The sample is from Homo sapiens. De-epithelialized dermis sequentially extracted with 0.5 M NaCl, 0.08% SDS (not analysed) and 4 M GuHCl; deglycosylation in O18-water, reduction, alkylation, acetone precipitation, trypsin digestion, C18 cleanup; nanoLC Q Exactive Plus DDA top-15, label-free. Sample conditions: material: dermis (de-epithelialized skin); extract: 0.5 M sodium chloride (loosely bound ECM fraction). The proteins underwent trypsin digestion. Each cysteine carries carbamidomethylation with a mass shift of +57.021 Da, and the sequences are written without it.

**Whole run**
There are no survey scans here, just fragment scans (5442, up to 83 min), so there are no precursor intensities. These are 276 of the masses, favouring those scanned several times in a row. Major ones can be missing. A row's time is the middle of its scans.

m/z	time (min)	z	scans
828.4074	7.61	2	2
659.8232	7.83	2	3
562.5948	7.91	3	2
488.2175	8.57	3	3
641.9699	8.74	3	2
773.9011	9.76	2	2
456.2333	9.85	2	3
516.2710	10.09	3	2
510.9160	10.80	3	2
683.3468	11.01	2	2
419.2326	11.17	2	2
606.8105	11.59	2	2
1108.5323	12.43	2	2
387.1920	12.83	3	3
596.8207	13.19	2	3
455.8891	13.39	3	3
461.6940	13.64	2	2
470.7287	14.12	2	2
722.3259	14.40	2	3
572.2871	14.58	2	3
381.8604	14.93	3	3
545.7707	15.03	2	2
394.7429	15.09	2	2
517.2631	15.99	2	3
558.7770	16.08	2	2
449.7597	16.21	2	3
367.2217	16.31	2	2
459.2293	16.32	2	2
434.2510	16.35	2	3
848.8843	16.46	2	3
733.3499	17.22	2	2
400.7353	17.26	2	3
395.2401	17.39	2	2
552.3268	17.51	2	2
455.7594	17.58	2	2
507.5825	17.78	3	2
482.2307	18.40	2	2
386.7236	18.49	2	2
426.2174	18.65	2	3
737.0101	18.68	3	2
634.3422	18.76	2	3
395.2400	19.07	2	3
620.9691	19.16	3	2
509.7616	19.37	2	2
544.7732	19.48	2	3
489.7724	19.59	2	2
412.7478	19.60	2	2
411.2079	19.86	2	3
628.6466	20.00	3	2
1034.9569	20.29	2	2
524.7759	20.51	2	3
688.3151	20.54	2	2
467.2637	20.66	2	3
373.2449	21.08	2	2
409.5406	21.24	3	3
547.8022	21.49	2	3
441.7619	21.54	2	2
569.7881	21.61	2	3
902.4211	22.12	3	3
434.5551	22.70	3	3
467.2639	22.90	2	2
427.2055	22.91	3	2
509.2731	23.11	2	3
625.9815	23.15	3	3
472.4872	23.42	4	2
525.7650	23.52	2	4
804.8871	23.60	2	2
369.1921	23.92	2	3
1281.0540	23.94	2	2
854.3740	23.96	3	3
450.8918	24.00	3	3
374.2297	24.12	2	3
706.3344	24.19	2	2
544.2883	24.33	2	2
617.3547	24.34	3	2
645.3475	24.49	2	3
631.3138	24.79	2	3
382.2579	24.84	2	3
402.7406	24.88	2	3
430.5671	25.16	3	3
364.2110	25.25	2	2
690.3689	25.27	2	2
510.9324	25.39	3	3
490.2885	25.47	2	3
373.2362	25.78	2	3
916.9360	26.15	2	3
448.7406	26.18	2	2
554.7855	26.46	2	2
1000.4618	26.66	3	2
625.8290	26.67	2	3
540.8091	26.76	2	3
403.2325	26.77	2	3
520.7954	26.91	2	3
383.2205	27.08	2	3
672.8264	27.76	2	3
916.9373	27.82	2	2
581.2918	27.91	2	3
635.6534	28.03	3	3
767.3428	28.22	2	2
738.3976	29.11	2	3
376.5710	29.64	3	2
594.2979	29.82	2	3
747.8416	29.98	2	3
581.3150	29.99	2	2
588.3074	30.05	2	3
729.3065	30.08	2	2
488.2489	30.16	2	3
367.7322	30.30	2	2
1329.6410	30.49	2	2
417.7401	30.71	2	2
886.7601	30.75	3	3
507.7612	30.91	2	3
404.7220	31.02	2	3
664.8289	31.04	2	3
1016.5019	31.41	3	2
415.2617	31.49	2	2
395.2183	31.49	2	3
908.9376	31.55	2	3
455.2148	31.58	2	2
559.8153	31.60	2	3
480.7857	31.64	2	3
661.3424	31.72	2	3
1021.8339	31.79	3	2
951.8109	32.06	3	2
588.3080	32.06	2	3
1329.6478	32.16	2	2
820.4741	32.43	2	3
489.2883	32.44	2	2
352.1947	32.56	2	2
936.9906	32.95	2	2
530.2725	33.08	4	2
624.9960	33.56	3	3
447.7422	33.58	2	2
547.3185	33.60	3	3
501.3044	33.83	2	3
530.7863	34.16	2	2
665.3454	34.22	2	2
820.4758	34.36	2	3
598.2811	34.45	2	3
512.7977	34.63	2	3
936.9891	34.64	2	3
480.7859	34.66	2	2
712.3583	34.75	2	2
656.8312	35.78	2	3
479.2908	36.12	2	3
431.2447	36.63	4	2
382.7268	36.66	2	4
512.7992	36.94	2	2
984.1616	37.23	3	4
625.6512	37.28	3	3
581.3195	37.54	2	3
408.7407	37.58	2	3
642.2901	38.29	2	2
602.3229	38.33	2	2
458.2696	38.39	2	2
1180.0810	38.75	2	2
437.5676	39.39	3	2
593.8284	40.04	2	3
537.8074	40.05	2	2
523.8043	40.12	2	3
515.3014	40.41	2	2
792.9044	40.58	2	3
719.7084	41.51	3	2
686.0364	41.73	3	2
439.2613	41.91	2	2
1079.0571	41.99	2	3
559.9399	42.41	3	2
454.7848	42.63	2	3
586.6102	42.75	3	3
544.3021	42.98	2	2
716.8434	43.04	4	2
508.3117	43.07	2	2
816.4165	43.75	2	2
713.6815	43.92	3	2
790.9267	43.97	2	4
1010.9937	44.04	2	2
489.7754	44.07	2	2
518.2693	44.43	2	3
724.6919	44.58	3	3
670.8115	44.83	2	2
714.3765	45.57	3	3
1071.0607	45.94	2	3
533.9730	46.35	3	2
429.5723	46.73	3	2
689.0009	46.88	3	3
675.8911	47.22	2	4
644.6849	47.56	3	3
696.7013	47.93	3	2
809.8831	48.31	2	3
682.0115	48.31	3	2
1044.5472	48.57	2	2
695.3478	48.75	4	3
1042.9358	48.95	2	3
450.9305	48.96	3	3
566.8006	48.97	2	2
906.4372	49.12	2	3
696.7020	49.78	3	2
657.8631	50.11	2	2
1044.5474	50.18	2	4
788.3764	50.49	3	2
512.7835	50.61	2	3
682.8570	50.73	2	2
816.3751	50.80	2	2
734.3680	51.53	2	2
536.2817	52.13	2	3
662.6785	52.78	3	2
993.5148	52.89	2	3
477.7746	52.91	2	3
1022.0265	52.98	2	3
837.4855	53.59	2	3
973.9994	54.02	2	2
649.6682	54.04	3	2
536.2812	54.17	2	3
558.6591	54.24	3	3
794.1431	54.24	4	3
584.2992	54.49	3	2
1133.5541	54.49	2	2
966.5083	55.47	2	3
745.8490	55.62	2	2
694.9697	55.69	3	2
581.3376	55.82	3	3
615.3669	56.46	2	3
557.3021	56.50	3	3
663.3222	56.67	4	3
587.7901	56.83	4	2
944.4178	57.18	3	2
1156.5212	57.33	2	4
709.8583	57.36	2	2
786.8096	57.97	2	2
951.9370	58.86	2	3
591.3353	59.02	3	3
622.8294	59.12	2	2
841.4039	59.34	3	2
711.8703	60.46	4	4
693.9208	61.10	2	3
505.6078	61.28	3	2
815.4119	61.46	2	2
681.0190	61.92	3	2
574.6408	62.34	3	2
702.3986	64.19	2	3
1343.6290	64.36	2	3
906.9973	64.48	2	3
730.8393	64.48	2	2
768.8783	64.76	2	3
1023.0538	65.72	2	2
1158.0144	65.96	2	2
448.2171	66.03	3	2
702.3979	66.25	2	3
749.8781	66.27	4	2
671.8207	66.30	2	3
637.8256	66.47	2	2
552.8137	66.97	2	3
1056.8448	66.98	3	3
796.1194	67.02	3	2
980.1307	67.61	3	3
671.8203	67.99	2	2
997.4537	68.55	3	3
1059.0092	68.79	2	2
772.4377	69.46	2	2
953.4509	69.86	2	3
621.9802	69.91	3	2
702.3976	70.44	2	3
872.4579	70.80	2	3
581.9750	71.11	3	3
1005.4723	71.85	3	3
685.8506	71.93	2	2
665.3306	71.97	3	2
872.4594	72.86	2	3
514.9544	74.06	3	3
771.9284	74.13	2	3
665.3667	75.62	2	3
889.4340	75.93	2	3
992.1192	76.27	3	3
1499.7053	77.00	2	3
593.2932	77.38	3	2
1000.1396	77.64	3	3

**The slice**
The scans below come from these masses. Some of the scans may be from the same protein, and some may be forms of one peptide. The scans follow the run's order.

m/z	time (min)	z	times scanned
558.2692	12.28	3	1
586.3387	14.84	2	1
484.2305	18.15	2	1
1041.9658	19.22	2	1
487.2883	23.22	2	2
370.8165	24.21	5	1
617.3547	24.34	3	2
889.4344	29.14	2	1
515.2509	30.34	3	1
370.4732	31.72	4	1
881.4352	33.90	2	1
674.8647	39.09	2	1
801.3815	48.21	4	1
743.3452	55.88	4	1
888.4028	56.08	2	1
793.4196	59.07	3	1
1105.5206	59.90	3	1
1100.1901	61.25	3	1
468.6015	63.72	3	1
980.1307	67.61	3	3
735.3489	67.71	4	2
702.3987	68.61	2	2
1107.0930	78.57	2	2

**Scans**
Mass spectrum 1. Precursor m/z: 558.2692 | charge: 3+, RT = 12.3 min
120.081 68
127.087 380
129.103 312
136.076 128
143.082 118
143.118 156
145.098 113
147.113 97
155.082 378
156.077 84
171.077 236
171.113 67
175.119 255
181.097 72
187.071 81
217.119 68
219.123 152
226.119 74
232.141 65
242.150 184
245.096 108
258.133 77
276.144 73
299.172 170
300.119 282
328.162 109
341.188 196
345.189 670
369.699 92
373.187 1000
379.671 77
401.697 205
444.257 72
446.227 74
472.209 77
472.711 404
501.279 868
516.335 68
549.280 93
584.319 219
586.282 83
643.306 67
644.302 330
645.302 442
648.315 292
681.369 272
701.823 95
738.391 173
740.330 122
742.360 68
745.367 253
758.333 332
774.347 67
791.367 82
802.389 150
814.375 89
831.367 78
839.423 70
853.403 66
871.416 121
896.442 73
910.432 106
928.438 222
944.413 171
Ranked matches:
* GP[Oxidation]KGETGDLGPM[Oxidation]GVP[Oxidation]GR (70%)
* other (30%)
Protein: Collagen alpha-3(VI) chain (COL6A3, P12111), if the peptide is right
Assignments: 175.119 y1; 232.141 y2; 345.189 y3; 444.257 y4; 501.279 y5; 648.315 y6; 745.367 y7; 373.187 y7^2; 802.389 y8; 401.697 y8^2; 171.077 b2; 299.172 b3; 586.282 b6; 643.306 b7; 758.333 b8; 379.671 b8^2; 871.416 b9; 928.438 b10; 328.162 y3-17; 584.319 y6-64; 681.369 y7-64; 341.188 y7-64^2; 738.391 y8-64; 369.699 y8-64^2; 853.403 b9-18; 910.432 b10-18; 143.082 a2; 127.087 GP-28 internal; 143.118 LG-28 internal; 155.082 GP internal; 171.113 LG internal; 187.071 GE internal; 242.150 P[Oxidation]K internal; 245.096 PM[Oxidation] internal

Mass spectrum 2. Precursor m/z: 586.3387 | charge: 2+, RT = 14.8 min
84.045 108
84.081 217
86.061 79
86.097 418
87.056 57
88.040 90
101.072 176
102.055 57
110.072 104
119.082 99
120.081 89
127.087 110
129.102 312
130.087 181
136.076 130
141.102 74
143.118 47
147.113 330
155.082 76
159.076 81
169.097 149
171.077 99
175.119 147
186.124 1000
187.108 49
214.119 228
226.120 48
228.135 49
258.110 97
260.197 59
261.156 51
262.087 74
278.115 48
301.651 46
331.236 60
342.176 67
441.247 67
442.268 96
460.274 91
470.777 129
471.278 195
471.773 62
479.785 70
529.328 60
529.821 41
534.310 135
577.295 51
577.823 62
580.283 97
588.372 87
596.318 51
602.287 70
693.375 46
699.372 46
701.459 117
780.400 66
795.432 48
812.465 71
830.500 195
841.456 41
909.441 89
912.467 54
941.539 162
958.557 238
Ranked matches:
* NVQELKEAIK (99%)
Protein: Collagen alpha-1(VI) chain (COL6A1, P12109)
Assignments: 147.113 y1; 260.197 y2; 331.236 y3; 460.274 y4; 588.372 y5; 701.459 y6; 830.500 y7; 958.557 y8; 479.785 y8^2; 214.119 b2; 342.176 b3; 841.456 b7; 912.467 b8; 129.102 y1-18; 130.087 y1-17; 442.268 y4-18; 941.539 y8-17; 470.777 y8-18^2; 87.056 a1; 186.124 a2; 577.823 parent-17^2; 228.135 VQ internal; 258.110 QE internal; 84.045 immonium E-18; 84.081 immonium K-17; 86.097 immonium L/I; 101.072 immonium Q; 102.055 immonium E

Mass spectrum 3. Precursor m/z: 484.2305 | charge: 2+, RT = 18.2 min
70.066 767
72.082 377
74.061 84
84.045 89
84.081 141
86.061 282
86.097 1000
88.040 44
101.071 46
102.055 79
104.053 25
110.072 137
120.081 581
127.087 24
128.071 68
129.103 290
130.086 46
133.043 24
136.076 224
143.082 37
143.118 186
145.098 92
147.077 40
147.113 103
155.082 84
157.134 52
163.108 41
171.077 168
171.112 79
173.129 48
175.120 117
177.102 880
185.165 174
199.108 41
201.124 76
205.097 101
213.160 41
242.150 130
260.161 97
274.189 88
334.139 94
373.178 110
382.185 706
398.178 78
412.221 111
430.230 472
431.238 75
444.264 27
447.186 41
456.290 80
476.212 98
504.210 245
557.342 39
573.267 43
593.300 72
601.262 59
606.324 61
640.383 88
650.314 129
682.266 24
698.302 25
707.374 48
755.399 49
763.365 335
Ranked matches:
* GFP[Oxidation]GYP[Oxidation]GP[Oxidation]K (75%)
* other (25%)
Protein: Collagen alpha-3(VI) chain (COL6A3, P12111), if the peptide is right
Assignments: 147.113 y1; 260.161 y2; 430.230 y4; 593.300 y5; 650.314 y6; 763.365 y7; 382.185 y7^2; 205.097 b2; 129.103 y1-18; 130.086 y1-17; 242.150 y2-18; 412.221 y4-18; 177.102 a2; 143.082 P[Oxidation]G-28 internal; 171.077 P[Oxidation]G internal; 334.139 P[Oxidation]GY internal; 447.186 P[Oxidation]GYP[Oxidation] internal; 504.210 P[Oxidation]GYP[Oxidation]G internal; 70.066 immonium P; 84.081 immonium K-17; 120.081 immonium F; 136.076 immonium Y

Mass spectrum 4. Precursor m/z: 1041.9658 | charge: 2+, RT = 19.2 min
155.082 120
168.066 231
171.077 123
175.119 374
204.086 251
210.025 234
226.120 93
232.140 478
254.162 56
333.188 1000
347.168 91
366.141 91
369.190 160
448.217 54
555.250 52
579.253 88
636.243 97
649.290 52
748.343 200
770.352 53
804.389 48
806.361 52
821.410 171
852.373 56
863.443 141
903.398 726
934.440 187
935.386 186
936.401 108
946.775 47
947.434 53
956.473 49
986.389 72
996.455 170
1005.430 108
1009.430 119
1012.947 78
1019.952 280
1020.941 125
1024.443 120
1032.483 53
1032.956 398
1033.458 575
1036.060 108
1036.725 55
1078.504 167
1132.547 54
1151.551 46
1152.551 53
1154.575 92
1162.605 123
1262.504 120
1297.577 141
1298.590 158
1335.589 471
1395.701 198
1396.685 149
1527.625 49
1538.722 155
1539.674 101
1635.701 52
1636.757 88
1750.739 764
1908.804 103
Ranked matches:
* ATATSCRPCPCPYIDASR (90%)
Protein: Basement membrane-specific heparan sulfate proteoglycan core protein (HSPG2, P98160)
Assignments: 175.119 y1; 333.188 y3; 448.217 y4; 821.410 y7; 1078.504 y9; 1335.589 y11; 748.343 b7; 1005.430 b9; 1262.504 b11; 1635.701 b14; 1750.739 b15; 1908.804 b17; 804.389 y7-17; 155.082 b2-18; 226.120 b3-18; 1032.956 parent-18^2; 1033.458 parent-17^2; 254.162 RP internal

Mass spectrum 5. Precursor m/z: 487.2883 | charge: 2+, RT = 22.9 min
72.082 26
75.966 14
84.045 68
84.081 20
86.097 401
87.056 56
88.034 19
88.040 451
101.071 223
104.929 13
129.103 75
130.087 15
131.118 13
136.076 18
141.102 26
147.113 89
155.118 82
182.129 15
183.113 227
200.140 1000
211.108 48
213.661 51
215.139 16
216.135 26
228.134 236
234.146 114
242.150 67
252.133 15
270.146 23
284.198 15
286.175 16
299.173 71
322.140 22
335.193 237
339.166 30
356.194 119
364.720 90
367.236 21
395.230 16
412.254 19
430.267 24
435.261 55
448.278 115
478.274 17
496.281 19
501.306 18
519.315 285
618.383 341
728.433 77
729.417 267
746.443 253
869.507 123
Ranked matches:
* NLQVALTSK (99%)
Protein: Collagen alpha-3(VI) chain (COL6A3, P12111)
Assignments: 147.113 y1; 234.146 y2; 335.193 y3; 448.278 y4; 519.315 y5; 618.383 y6; 746.443 y7; 430.267 y8^2; 228.134 b2; 356.194 b3; 129.103 y1-18; 130.087 y1-17; 216.135 y2-18; 501.306 y5-18; 728.433 y7-18; 729.417 y7-17; 364.720 y7-18^2; 211.108 b2-17; 339.166 b3-17; 87.056 a1; 200.140 a2; 215.139 LT internal; 242.150 LQ internal; 284.198 VAL internal; 286.175 ALT internal; 299.173 QVA internal; 412.254 LQVA internal; 72.082 immonium V; 84.045 immonium Q-17; 84.081 immonium K-17; 86.097 immonium L/I; 101.071 immonium Q

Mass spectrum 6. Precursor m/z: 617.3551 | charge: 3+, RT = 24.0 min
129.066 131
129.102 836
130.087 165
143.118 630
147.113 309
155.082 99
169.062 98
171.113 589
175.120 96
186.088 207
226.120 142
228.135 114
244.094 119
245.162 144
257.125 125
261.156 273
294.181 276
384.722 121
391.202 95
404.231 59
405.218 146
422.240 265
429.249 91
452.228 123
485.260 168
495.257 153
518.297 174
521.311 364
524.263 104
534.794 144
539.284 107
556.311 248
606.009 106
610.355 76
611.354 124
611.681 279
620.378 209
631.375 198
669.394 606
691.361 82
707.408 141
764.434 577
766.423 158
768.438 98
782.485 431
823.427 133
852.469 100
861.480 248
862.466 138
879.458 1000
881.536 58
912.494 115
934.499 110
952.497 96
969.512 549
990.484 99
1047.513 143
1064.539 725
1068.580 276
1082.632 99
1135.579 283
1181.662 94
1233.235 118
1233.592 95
Ranked matches:
* KGLEQLLVGGSHLKENK (99%)
Protein: Collagen alpha-1(VI) chain (COL6A1, P12109)
Assignments: 147.113 y1; 261.156 y2; 518.297 y4; 631.375 y5; 768.438 y6; 384.722 y6^2; 912.494 y8; 969.512 y9; 485.260 y9^2; 1068.580 y10; 534.794 y10^2; 1181.662 y11; 861.480 y16^2; 556.311 b5; 669.394 b6; 782.485 b7; 881.536 b8; 1082.632 b11; 852.469 b16^2; 129.102 y1-18; 130.087 y1-17; 952.497 y9-17; 539.284 b5-17; 611.354 parent-18^3; 611.681 parent-17^3
Probably co-isolated: VAGQDGSVVQFK [z=2] - 171.113 b2; 228.135 b3; 294.181 y2; 422.240 y3; 521.311 y4; 620.378 y5; 707.408 y6; 764.434 y7; 879.458 y8; 1064.539 y10; 1135.579 y11

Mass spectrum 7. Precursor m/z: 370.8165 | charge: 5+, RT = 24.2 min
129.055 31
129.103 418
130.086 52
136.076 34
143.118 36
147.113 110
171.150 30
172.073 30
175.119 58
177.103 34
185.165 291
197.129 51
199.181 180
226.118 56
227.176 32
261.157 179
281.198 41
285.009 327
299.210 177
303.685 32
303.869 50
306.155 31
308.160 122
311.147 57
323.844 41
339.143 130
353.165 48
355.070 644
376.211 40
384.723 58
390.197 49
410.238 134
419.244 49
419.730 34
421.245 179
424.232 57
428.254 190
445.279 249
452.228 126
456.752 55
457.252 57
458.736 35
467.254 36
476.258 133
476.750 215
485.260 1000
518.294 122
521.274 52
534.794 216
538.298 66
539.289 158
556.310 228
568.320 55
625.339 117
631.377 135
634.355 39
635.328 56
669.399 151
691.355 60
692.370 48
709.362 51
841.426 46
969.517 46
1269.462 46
Same neutral mass as scan 6, in a different charge state and at about the same time. Recurring here: scan 6's y1, y2, y4, y5, y6^2, y9, y9^2 and y10^2.
Ranked matches:
* KGLEQLLVGGSHLKENK (99%)
Protein: Collagen alpha-1(VI) chain (COL6A1, P12109)
Assignments: 147.113 y1; 261.157 y2; 390.197 y3; 518.294 y4; 631.377 y5; 384.723 y6^2; 456.752 y8^2; 969.517 y9; 485.260 y9^2; 323.844 y9^3; 534.794 y10^2; 299.210 b3; 428.254 b4; 556.310 b5; 669.399 b6; 129.103 y1-18; 130.086 y1-17; 376.211 y6-17^2; 419.730 y7-17^2; 476.258 y9-18^2; 476.750 y9-17^2; 281.198 b3-18; 410.238 b4-18; 538.298 b5-18; 539.289 b5-17; 199.181 LL-28 internal; 227.176 LL internal; 339.143 GGSH internal; 457.252 y8^2 iso1

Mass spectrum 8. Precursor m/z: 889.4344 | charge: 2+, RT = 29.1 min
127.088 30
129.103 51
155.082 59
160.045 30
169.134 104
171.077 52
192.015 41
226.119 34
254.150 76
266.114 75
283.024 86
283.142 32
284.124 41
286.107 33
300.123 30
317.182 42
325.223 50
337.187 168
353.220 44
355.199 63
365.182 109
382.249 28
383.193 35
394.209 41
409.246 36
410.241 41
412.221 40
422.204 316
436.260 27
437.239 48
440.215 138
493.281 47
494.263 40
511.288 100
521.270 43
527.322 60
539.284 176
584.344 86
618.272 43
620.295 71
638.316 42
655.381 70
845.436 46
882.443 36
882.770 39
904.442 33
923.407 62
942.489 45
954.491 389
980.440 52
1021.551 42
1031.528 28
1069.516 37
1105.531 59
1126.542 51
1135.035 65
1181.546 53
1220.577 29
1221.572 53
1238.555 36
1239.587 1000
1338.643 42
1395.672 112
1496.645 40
Ranked matches:
* EGPVGVP[Oxidation]GDP[Oxidation]GEAGPIGP[Oxidation]K (70%)
* other (30%)
Protein: Collagen alpha-1(VI) chain (COL6A1, P12109), if the peptide is right
Assignments: 317.182 y3; 527.322 y5; 584.344 y6; 655.381 y7; 954.491 y10; 1069.516 y11; 1126.542 y12; 1239.587 y13; 620.295 y13^2; 1338.643 y14; 1395.672 y15; 284.124 b3; 383.193 b4; 440.215 b5; 539.284 b6; 129.103 y1-18; 412.221 y9-18^2; 1221.572 y13-18; 266.114 b3-18; 365.182 b4-18; 422.204 b5-18; 521.270 b6-18; 355.199 a4; 511.288 a6; 127.088 GP-28 internal; 155.082 GP internal; 171.077 P[Oxidation]G internal; 226.119 AGP internal; 254.150 GPV internal; 353.220 PVGV internal

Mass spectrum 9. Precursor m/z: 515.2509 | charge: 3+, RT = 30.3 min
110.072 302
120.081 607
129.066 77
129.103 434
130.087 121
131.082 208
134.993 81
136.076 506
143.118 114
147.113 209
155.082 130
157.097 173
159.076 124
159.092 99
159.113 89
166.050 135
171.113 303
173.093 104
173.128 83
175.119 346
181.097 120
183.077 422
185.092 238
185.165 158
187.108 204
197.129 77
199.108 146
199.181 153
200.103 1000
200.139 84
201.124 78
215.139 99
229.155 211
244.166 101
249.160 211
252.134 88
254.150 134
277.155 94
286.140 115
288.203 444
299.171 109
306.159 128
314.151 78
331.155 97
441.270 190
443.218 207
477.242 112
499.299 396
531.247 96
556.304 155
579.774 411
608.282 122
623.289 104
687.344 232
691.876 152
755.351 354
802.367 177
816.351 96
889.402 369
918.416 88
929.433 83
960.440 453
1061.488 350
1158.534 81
Ranked matches:
* AQVSPTASDMLHMR (99%)
Protein: Peptidase inhibitor 16 (PI16, Q6UXB8)
Assignments: 175.119 y1; 306.159 y2; 443.218 y3; 556.304 y4; 687.344 y5; 802.367 y6; 889.402 y7; 960.440 y8; 1061.488 y9; 531.247 y9^2; 1158.534 y10; 579.774 y10^2; 623.289 y11^2; 200.103 b2; 299.171 b3; 183.077 b2-17; 286.140 SPT internal; 110.072 immonium H

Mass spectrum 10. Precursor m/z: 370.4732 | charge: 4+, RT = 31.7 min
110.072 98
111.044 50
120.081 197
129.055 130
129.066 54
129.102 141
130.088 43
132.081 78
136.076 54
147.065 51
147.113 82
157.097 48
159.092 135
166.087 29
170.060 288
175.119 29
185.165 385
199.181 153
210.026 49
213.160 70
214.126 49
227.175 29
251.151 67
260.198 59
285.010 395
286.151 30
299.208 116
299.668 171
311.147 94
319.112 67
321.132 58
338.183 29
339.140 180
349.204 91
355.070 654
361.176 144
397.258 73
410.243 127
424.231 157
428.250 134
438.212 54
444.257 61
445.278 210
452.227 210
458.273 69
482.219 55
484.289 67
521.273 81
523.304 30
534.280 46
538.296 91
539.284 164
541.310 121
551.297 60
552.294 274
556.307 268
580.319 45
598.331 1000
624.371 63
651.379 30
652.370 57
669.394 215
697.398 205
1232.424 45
Compared with scan 6, this peptide measures about 371.18 Da lighter. The peaks in common include that scan's b5, b6 and y1. Moved by the same mass, divided by the ion's charge: scan 6's y5 to 260.198 (y2 here), y6 to 397.258 (y3 here), y8 to 541.310 (y5 here), y9 to 598.331 (y6 here), y9^2 to 299.668 (y6^2 here).
Ranked matches:
* KGLEQLLVGGSHLK (99%)
Protein: Collagen alpha-1(VI) chain (COL6A1, P12109)
Assignments: 147.113 y1; 260.198 y2; 397.258 y3; 484.289 y4; 541.310 y5; 598.331 y6; 299.668 y6^2; 697.398 y7; 349.204 y7^2; 299.208 b3; 428.250 b4; 556.307 b5; 669.394 b6; 129.102 y1-18; 130.088 y1-17; 523.304 y5-18; 580.319 y6-18; 410.243 b4-18; 538.296 b5-18; 539.284 b5-17; 651.379 b6-18; 652.370 b6-17; 338.183 SHL internal; 339.140 GGSH internal; 110.072 immonium H

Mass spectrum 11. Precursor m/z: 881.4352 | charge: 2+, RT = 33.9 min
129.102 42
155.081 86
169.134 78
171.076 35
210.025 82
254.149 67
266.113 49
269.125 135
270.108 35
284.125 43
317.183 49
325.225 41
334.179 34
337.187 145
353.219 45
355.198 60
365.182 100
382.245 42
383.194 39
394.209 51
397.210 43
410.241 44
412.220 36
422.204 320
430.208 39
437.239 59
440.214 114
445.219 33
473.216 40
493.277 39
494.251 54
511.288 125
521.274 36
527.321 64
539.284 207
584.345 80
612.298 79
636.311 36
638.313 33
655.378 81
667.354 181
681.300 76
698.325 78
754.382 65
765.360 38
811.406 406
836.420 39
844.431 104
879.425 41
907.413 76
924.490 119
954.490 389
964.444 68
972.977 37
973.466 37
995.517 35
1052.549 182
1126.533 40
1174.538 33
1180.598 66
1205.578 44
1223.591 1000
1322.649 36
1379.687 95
Ranked matches:
* EGPVGVPGDP[Oxidation]GEAGPIGP[Oxidation]K (70%)
* other (30%)
Protein: Collagen alpha-1(VI) chain (COL6A1, P12109), if the peptide is right
Assignments: 317.183 y3; 527.321 y5; 584.345 y6; 655.378 y7; 954.490 y10; 1126.533 y12; 1223.591 y13; 612.298 y13^2; 1322.649 y14; 1379.687 y15; 284.125 b3; 383.194 b4; 440.214 b5; 539.284 b6; 129.102 y1-18; 412.220 y9-18^2; 1205.578 y13-18; 266.113 b3-18; 365.182 b4-18; 422.204 b5-18; 521.274 b6-18; 355.198 a4; 511.288 a6; 155.081 GP internal; 171.076 P[Oxidation]G internal; 254.149 GPV internal; 270.108 PGD internal; 353.219 PVGV internal

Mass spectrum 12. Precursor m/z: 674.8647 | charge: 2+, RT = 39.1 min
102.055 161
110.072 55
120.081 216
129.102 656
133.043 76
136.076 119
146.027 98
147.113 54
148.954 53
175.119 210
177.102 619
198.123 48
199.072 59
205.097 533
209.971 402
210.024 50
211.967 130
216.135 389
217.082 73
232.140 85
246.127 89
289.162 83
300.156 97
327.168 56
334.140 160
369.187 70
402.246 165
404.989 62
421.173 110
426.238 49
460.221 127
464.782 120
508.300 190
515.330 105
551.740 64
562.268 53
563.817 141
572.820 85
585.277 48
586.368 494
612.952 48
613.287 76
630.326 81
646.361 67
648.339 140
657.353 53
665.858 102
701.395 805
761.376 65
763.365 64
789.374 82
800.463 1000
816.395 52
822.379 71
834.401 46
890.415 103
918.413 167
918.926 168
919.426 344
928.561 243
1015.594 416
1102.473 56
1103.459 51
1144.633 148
Ranked matches:
* GFESKVDAILNR (99%)
Protein: Collagen alpha-3(VI) chain (COL6A3, P12111)
Assignments: 175.119 y1; 289.162 y2; 402.246 y3; 515.330 y4; 586.368 y5; 701.395 y6; 800.463 y7; 928.561 y8; 464.782 y8^2; 1015.594 y9; 508.300 y9^2; 1144.633 y10; 572.820 y10^2; 205.097 b2; 334.140 b3; 421.173 b4; 648.339 b6; 763.365 b7; 834.401 b8; 563.817 y10-18^2; 630.326 b6-18; 816.395 b8-18; 177.102 a2; 665.858 parent-18^2; 198.123 SK-18 internal; 199.072 ES-18 internal; 216.135 SK internal; 217.082 ES internal; 300.156 DAI internal; 102.055 immonium E; 120.081 immonium F

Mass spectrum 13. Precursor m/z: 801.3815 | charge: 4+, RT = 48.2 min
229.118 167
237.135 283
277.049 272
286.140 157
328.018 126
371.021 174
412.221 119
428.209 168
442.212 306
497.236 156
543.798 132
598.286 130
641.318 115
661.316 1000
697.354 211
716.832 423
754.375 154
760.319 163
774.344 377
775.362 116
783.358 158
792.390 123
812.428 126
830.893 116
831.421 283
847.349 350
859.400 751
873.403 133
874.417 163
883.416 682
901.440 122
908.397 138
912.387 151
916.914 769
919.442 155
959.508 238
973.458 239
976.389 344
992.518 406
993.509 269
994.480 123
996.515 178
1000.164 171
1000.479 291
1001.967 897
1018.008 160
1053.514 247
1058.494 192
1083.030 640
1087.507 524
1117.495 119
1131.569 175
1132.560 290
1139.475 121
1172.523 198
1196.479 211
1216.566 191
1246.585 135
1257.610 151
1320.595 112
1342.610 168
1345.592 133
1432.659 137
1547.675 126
Ranked matches:
* GFPGEKGEVGEIGLDGLDGEDGDKGLPGSSGEK (90%)
Protein: Collagen alpha-3(VI) chain (COL6A3, P12111)
Assignments: 661.316 y7; 831.421 y9; 959.508 y10; 1131.569 y12; 1246.585 y13; 1432.659 y15; 716.832 y15^2; 1547.675 y16; 774.344 y16^2; 830.893 y17^2; 859.400 y18^2; 916.914 y19^2; 973.458 y20^2; 1001.967 y21^2; 1058.494 y22^2; 901.440 b9; 1087.507 b11; 1257.610 b13; 908.397 y19-17^2; 442.212 b9-18^2; 229.118 EV internal; 286.140 GEV internal; 412.221 PGEK internal; 598.286 PGEKGE internal

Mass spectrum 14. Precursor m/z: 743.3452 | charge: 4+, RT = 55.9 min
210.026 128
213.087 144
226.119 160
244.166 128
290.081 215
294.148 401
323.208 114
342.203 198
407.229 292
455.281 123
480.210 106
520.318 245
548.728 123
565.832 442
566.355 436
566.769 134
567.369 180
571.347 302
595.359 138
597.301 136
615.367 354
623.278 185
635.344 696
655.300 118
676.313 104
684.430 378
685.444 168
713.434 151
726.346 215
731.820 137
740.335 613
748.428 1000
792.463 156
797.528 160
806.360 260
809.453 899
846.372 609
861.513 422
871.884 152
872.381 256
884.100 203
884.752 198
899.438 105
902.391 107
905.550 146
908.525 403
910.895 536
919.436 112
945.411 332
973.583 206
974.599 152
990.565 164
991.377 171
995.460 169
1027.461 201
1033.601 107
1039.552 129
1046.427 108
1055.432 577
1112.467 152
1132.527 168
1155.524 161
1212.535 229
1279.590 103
Ranked matches:
* GPEGPQGPP[Oxidation]GHQGPP[Oxidation]GPDECEILDIIM[Oxidation]K (65%)
* other (35%)
Protein: Collagen alpha-1(VI) chain (COL6A1, P12109), if the peptide is right
Assignments: 294.148 y2; 407.229 y3; 520.318 y4; 635.344 y5; 748.428 y6; 861.513 y7; 623.278 b7; 1027.461 b11; 1155.524 b12; 1212.535 b13; 655.300 b14^2; 740.335 b16^2; 846.372 b18^2; 910.895 b19^2; 1055.432 b21^2; 571.347 y5-64; 684.430 y6-64; 731.820 b16-17^2; 902.391 b19-17^2; 1046.427 b21-18^2; 213.087 PD internal; 226.119 PQ internal; 290.081 EC internal; 342.203 ILD internal; 480.210 PP[Oxidation]GPD internal

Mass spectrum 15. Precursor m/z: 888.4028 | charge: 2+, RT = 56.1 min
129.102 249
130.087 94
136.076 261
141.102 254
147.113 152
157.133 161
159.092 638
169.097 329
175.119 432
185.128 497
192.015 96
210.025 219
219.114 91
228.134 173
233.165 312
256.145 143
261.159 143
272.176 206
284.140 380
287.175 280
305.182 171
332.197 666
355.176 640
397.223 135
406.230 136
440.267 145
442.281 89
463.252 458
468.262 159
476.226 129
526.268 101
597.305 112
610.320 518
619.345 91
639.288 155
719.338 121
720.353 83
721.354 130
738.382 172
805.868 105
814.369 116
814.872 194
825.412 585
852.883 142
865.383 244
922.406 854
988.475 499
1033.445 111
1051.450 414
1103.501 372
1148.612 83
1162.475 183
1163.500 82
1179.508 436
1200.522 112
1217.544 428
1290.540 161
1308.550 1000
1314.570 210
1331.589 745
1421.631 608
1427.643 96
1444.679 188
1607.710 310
Ranked matches:
* APWIEQEGPEYWDR (99%)
Protein: HLA class I histocompatibility antigen, B alpha chain (HLA-B, P01889)
Assignments: 175.119 y1; 476.226 y3; 639.288 y4; 865.383 y6; 922.406 y7; 1051.450 y8; 1179.508 y9; 1308.550 y10; 1421.631 y11; 1607.710 y12; 852.883 y13^2; 169.097 b2; 355.176 b3; 468.262 b4; 597.305 b5; 1033.445 y8-18; 1162.475 y9-17; 1290.540 y10-18; 141.102 a2; 440.267 a4; 256.145 PW-28 internal; 284.140 PW internal; 397.223 PWI internal; 526.268 PWIE internal; 136.076 immonium Y; 159.092 immonium W

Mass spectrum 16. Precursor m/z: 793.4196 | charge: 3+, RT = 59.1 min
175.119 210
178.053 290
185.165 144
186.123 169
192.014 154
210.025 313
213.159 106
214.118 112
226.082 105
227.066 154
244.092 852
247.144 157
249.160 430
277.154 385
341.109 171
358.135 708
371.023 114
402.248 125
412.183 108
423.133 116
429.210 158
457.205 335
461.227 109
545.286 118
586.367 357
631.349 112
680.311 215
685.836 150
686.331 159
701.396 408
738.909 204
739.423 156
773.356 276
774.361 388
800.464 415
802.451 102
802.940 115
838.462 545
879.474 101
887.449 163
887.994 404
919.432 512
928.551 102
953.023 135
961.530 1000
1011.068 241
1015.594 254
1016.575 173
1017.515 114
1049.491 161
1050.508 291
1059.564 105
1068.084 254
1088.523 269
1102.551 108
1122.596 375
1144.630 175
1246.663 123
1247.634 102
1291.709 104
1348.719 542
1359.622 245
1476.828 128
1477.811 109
Compared with scan 12, the neutral mass is about 1029.52 Da heavier. Recurring here: that scan's y1, y3, y5, y6, y7, y8, y9 and y10.
Ranked matches:
* DQNVFVAQKGFESKVDAILNR (99%)
Protein: Collagen alpha-3(VI) chain (COL6A3, P12111)
Assignments: 175.119 y1; 402.248 y3; 586.367 y5; 701.396 y6; 800.464 y7; 928.551 y8; 1015.594 y9; 1144.630 y10; 1291.709 y11; 1348.719 y12; 1476.828 y13; 738.909 y13^2; 802.940 y14^2; 838.462 y15^2; 887.994 y16^2; 961.530 y17^2; 1011.068 y18^2; 1068.084 y19^2; 244.092 b2; 358.135 b3; 457.205 b4; 879.474 y16-17^2; 953.023 y17-17^2; 1059.564 y19-17^2; 226.082 b2-18; 227.066 b2-17; 341.109 b3-17; 429.210 a4; 186.123 KG internal; 214.118 NV internal; 247.144 VF internal

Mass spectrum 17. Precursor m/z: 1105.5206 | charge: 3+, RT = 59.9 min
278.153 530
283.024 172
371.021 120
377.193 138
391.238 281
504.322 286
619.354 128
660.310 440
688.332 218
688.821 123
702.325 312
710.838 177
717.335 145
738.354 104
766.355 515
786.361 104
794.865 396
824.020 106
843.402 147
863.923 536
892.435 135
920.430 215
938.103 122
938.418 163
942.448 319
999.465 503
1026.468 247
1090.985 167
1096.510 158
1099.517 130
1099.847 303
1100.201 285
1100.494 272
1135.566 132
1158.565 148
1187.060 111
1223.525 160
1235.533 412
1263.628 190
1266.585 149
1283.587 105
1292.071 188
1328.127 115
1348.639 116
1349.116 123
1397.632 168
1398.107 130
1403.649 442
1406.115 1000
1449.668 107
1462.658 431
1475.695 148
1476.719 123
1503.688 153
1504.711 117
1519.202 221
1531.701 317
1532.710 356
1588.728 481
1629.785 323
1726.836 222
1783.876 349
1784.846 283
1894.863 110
Ranked matches:
* GYRGPEGPQGPP[Oxidation]GHQGPPGPDECEILDIIMK (95%)
Protein: Collagen alpha-1(VI) chain (COL6A1, P12109)
Assignments: 278.153 y2; 391.238 y3; 504.322 y4; 619.354 y5; 1263.628 y10; 1475.695 y12; 738.354 y12^2; 1629.785 y14; 1726.836 y15; 863.923 y15^2; 1783.876 y16; 892.435 y16^2; 1158.565 y21^2; 1187.060 y22^2; 1328.127 y25^2; 377.193 b3; 660.310 b6; 717.335 b7; 942.448 b9; 999.465 b10; 1096.510 b11; 1266.585 b13; 1403.649 b14; 702.325 b14^2; 1531.701 b15; 766.355 b15^2; 1588.728 b16; 794.865 b16^2; 843.402 b17^2; 920.430 b19^2; 1026.468 b21^2; 1090.985 b22^2; 1235.533 b24^2; 1292.071 b25^2; 1406.115 b27^2; 1462.658 b28^2; 1519.202 b29^2; 786.361 b16-17^2; 1397.632 b27-17^2; 1099.517 parent-18^3; 1099.847 parent-17^3; 1532.710 b15 iso1

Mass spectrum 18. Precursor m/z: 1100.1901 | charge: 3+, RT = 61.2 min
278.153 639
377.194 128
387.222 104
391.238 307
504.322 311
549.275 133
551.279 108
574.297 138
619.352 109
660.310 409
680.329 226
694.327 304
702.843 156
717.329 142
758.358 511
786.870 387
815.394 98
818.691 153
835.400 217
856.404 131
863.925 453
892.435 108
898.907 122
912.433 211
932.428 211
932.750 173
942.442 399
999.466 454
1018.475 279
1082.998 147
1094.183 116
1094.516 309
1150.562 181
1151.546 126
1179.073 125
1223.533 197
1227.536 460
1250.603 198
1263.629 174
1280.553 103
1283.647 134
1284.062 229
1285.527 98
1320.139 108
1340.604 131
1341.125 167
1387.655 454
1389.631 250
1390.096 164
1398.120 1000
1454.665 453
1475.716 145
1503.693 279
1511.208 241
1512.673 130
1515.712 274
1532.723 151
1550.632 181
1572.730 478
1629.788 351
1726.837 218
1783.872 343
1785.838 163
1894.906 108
Against scan 17, this peptide measures about 15.99 Da lighter. Recurring here: scan 17's y5, y10, y12, y14, y15, y15^2, y16 and y16^2. Shifted by that mass, divided by the ion's charge: that scan's b13 to 1250.603, b14 to 1387.655, b14^2 to 694.327, b15 to 1515.712, b15^2 to 758.358.
Ranked matches:
* GYRGPEGPQGPPGHQGPPGPDECEILDIIMK (99%)
Protein: Collagen alpha-1(VI) chain (COL6A1, P12109)
Assignments: 278.153 y2; 391.238 y3; 504.322 y4; 619.352 y5; 1263.629 y10; 1475.716 y12; 1532.723 y13; 1629.788 y14; 815.394 y14^2; 1726.837 y15; 863.925 y15^2; 1783.872 y16; 892.435 y16^2; 1150.562 y21^2; 1179.073 y22^2; 1320.139 y25^2; 377.194 b3; 660.310 b6; 717.329 b7; 942.442 b9; 999.466 b10; 1250.603 b13; 1387.655 b14; 694.327 b14^2; 1515.712 b15; 758.358 b15^2; 1572.730 b16; 786.870 b16^2; 835.400 b17^2; 912.433 b19^2; 1018.475 b21^2; 1082.998 b22^2; 1227.536 b24^2; 1284.062 b25^2; 1340.604 b26^2; 1398.120 b27^2; 1454.665 b28^2; 1511.208 b29^2; 1894.906 y17-17; 1389.631 b27-17^2; 1094.183 parent-18^3; 1094.516 parent-17^3

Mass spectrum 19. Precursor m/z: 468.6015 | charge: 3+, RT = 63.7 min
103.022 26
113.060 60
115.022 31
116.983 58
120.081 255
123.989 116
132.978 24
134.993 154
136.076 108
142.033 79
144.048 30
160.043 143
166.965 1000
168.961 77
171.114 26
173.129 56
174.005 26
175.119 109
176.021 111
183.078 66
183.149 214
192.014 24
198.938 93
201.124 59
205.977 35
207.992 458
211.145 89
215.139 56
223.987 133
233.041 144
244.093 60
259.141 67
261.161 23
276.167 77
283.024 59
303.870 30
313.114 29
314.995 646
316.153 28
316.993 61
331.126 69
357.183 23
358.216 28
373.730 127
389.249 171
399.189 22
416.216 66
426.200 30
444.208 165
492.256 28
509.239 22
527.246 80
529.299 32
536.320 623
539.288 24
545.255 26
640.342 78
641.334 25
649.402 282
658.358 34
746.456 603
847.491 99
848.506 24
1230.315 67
Ranked matches:
* LSDAGITPLFLTR (99%)
Protein: Collagen alpha-3(VI) chain (COL6A3, P12111)
Assignments: 175.119 y1; 276.167 y2; 389.249 y3; 536.320 y4; 649.402 y5; 746.456 y6; 373.730 y6^2; 847.491 y7; 201.124 b2; 316.153 b3; 444.208 b5; 259.141 y2-17; 426.200 b5-18; 539.288 b6-18; 173.129 a2; 416.216 a5; 244.093 DAG internal; 331.126 SDAG internal; 120.081 immonium F

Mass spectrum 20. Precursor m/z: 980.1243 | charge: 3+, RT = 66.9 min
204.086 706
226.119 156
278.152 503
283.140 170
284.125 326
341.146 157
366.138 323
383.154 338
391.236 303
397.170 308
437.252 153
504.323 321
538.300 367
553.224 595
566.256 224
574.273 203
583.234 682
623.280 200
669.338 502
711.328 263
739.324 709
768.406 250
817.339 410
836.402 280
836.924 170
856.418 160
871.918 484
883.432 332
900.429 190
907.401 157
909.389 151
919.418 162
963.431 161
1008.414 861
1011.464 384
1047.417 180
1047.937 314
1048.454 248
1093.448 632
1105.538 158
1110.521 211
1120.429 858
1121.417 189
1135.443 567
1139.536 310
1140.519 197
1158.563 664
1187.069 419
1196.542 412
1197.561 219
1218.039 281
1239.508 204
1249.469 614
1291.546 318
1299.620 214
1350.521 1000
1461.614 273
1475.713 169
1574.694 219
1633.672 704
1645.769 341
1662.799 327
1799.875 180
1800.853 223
Compared with scan 17, the neutral mass is about 376.19 Da lighter. The peaks in common include that scan's y2, y3, y4, y12, y21^2 and y22^2. Moved by the same mass, divided by the ion's charge: scan 17's b6 to 284.125 (b3 here), b7 to 341.146 (b4 here), b9 to 566.256 (b6 here), b10 to 623.280 (b7 here), b24^2 to 1047.417 (b21^2 here).
Ranked matches:
* GPEGPQGPPGHQGPP[Oxidation]GPDECEILDIIMK (85%)
* other (15%)
Protein: Collagen alpha-1(VI) chain (COL6A1, P12109)
Assignments: 278.152 y2; 391.236 y3; 504.323 y4; 1475.713 y12; 1645.769 y14; 871.918 y15^2; 1799.875 y16; 900.429 y16^2; 1158.563 y21^2; 1187.069 y22^2; 1299.620 y24^2; 284.125 b3; 341.146 b4; 566.256 b6; 623.280 b7; 1011.464 b11; 1139.536 b12; 1196.542 b13; 1047.417 b21^2; 1218.039 b24^2; 283.140 GPQ internal; 383.154 P[Oxidation]GPD internal; 574.273 PPGHQG internal

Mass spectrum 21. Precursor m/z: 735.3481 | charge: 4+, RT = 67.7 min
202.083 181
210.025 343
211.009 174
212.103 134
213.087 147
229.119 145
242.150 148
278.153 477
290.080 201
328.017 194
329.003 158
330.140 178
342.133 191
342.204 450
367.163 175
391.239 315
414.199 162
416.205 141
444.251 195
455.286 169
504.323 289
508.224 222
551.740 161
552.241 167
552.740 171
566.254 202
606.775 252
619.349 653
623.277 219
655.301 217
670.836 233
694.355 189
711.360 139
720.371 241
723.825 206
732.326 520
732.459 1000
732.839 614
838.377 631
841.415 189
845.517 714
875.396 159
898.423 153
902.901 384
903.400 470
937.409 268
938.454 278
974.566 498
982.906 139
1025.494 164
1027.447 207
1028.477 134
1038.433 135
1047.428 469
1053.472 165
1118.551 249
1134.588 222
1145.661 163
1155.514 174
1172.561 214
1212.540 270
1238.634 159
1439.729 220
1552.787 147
The same neutral mass as scan 20, in a different charge state. A modification may sit on another residue here, which would move the fragments between the two sites. Shared peaks include that scan's b6, b7, b21^2, y2, y3 and y4.
Ranked matches:
* GPEGPQGPP[Oxidation]GHQGPPGPDECEILDIIMK (70%)
* other (30%)
Protein: Collagen alpha-1(VI) chain (COL6A1, P12109), if the peptide is right
Assignments: 278.153 y2; 391.239 y3; 504.323 y4; 619.349 y5; 845.517 y7; 974.566 y8; 1134.588 y9; 566.254 b6; 623.277 b7; 1027.447 b11; 1155.514 b12; 1212.540 b13; 606.775 b13^2; 655.301 b14^2; 732.326 b16^2; 838.377 b18^2; 902.901 b19^2; 982.906 b20^2; 1047.428 b21^2; 723.825 b16-17^2; 1038.433 b21-18^2; 213.087 PD internal; 229.119 LD internal; 290.080 EC internal; 342.204 ILD internal; 367.163 PGPD internal; 455.286 ILDI internal; 903.400 b19^2 iso1

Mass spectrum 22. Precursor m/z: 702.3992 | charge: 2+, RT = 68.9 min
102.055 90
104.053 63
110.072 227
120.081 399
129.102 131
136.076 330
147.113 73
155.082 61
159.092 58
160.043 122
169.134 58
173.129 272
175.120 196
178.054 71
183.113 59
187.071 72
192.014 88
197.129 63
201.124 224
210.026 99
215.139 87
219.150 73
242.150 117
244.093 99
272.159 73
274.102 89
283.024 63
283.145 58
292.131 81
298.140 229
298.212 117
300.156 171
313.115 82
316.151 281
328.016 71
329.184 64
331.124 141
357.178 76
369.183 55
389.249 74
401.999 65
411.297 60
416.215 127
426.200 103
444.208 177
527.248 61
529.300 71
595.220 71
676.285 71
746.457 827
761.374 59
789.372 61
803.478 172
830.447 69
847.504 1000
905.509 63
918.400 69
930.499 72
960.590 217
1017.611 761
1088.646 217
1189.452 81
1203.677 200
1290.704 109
The same neutral mass as scan 19, in a different charge state, but 5 min later. Shared peaks include scan 19's b2, b3, b5, y1, y3, y6 and y7.
Ranked matches:
* LSDAGITPLFLTR (99%)
Protein: Collagen alpha-3(VI) chain (COL6A3, P12111)
Assignments: 175.120 y1; 389.249 y3; 746.457 y6; 847.504 y7; 960.590 y8; 1017.611 y9; 1088.646 y10; 1203.677 y11; 1290.704 y12; 201.124 b2; 316.151 b3; 444.208 b5; 183.113 b2-18; 298.140 b3-18; 426.200 b5-18; 173.129 a2; 416.215 a5; 187.071 DA internal; 197.129 IT-18 internal; 215.139 IT internal; 242.150 AGI internal; 244.093 DAG internal; 272.159 GIT internal; 274.102 SDA internal; 331.124 SDAG internal; 357.178 DAGI internal; 120.081 immonium F

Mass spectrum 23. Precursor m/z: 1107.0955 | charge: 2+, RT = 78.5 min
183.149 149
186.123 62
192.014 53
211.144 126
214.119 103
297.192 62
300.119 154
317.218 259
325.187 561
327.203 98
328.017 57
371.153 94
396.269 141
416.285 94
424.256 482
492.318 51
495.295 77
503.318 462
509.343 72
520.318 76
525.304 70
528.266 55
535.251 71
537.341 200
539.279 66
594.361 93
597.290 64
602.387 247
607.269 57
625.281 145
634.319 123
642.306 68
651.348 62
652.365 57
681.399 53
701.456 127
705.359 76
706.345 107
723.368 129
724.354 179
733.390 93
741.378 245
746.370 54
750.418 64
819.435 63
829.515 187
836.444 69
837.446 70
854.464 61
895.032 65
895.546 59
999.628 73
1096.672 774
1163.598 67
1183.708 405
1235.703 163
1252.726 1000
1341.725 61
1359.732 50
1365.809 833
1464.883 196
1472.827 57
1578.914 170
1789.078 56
Ranked matches: unidentified

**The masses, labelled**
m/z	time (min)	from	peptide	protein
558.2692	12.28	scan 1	GP[Oxidation]KGETGDLGPM[Oxidation]GVP[Oxidation]GR (uncertain)	COL6A3, if the peptide is right
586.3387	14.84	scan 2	NVQELKEAIK	COL6A1
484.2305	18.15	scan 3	GFP[Oxidation]GYP[Oxidation]GP[Oxidation]K (uncertain)	COL6A3, if the peptide is right
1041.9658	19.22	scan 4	ATATSCRPCPCPYIDASR	HSPG2
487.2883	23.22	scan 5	NLQVALTSK	COL6A3
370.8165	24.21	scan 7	KGLEQLLVGGSHLKENK	COL6A1
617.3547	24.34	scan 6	KGLEQLLVGGSHLKENK	COL6A1
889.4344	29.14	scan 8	EGPVGVP[Oxidation]GDP[Oxidation]GEAGPIGP[Oxidation]K (uncertain)	COL6A1, if the peptide is right
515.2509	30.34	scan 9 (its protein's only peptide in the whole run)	AQVSPTASDMLHMR	PI16 (rests on one peptide)
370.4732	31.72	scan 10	KGLEQLLVGGSHLK	COL6A1
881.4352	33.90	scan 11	EGPVGVPGDP[Oxidation]GEAGPIGP[Oxidation]K (uncertain)	COL6A1, if the peptide is right
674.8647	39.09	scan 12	GFESKVDAILNR	COL6A3
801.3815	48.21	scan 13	GFPGEKGEVGEIGLDGLDGEDGDKGLPGSSGEK	COL6A3
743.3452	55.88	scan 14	GPEGPQGPP[Oxidation]GHQGPP[Oxidation]GPDECEILDIIM[Oxidation]K (uncertain)	COL6A1, if the peptide is right
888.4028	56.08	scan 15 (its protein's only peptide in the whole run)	APWIEQEGPEYWDR	HLA-B (rests on one peptide)
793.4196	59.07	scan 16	DQNVFVAQKGFESKVDAILNR	COL6A3
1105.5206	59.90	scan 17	GYRGPEGPQGPP[Oxidation]GHQGPPGPDECEILDIIMK	COL6A1
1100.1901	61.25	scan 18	GYRGPEGPQGPPGHQGPPGPDECEILDIIMK	COL6A1
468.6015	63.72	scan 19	LSDAGITPLFLTR	COL6A3
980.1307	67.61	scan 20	GPEGPQGPPGHQGPP[Oxidation]GPDECEILDIIMK	COL6A1
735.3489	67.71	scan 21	GPEGPQGPP[Oxidation]GHQGPPGPDECEILDIIMK (uncertain)	COL6A1, if the peptide is right
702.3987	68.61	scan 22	LSDAGITPLFLTR	COL6A3
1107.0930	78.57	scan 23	not assigned	-

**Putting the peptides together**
- Scans 2, 6, 7, 10, 17, 18 and 20: 5 peptides of Collagen alpha-1(VI) chain (COL6A1, P12109). These scans cover residues 135-151, 572-602 and 683-692 of its 1028 residues. Scans 8, 11, 14 and 21 may belong here too.
- Scans 5, 12, 13, 16, 19 and 22: 5 peptides of Collagen alpha-3(VI) chain (COL6A3, P12111). These scans cover residues 1848-1868, 2098-2130, 2475-2483 and 2533-2545 of its 3177 residues. Scans 1 and 3 may belong here too.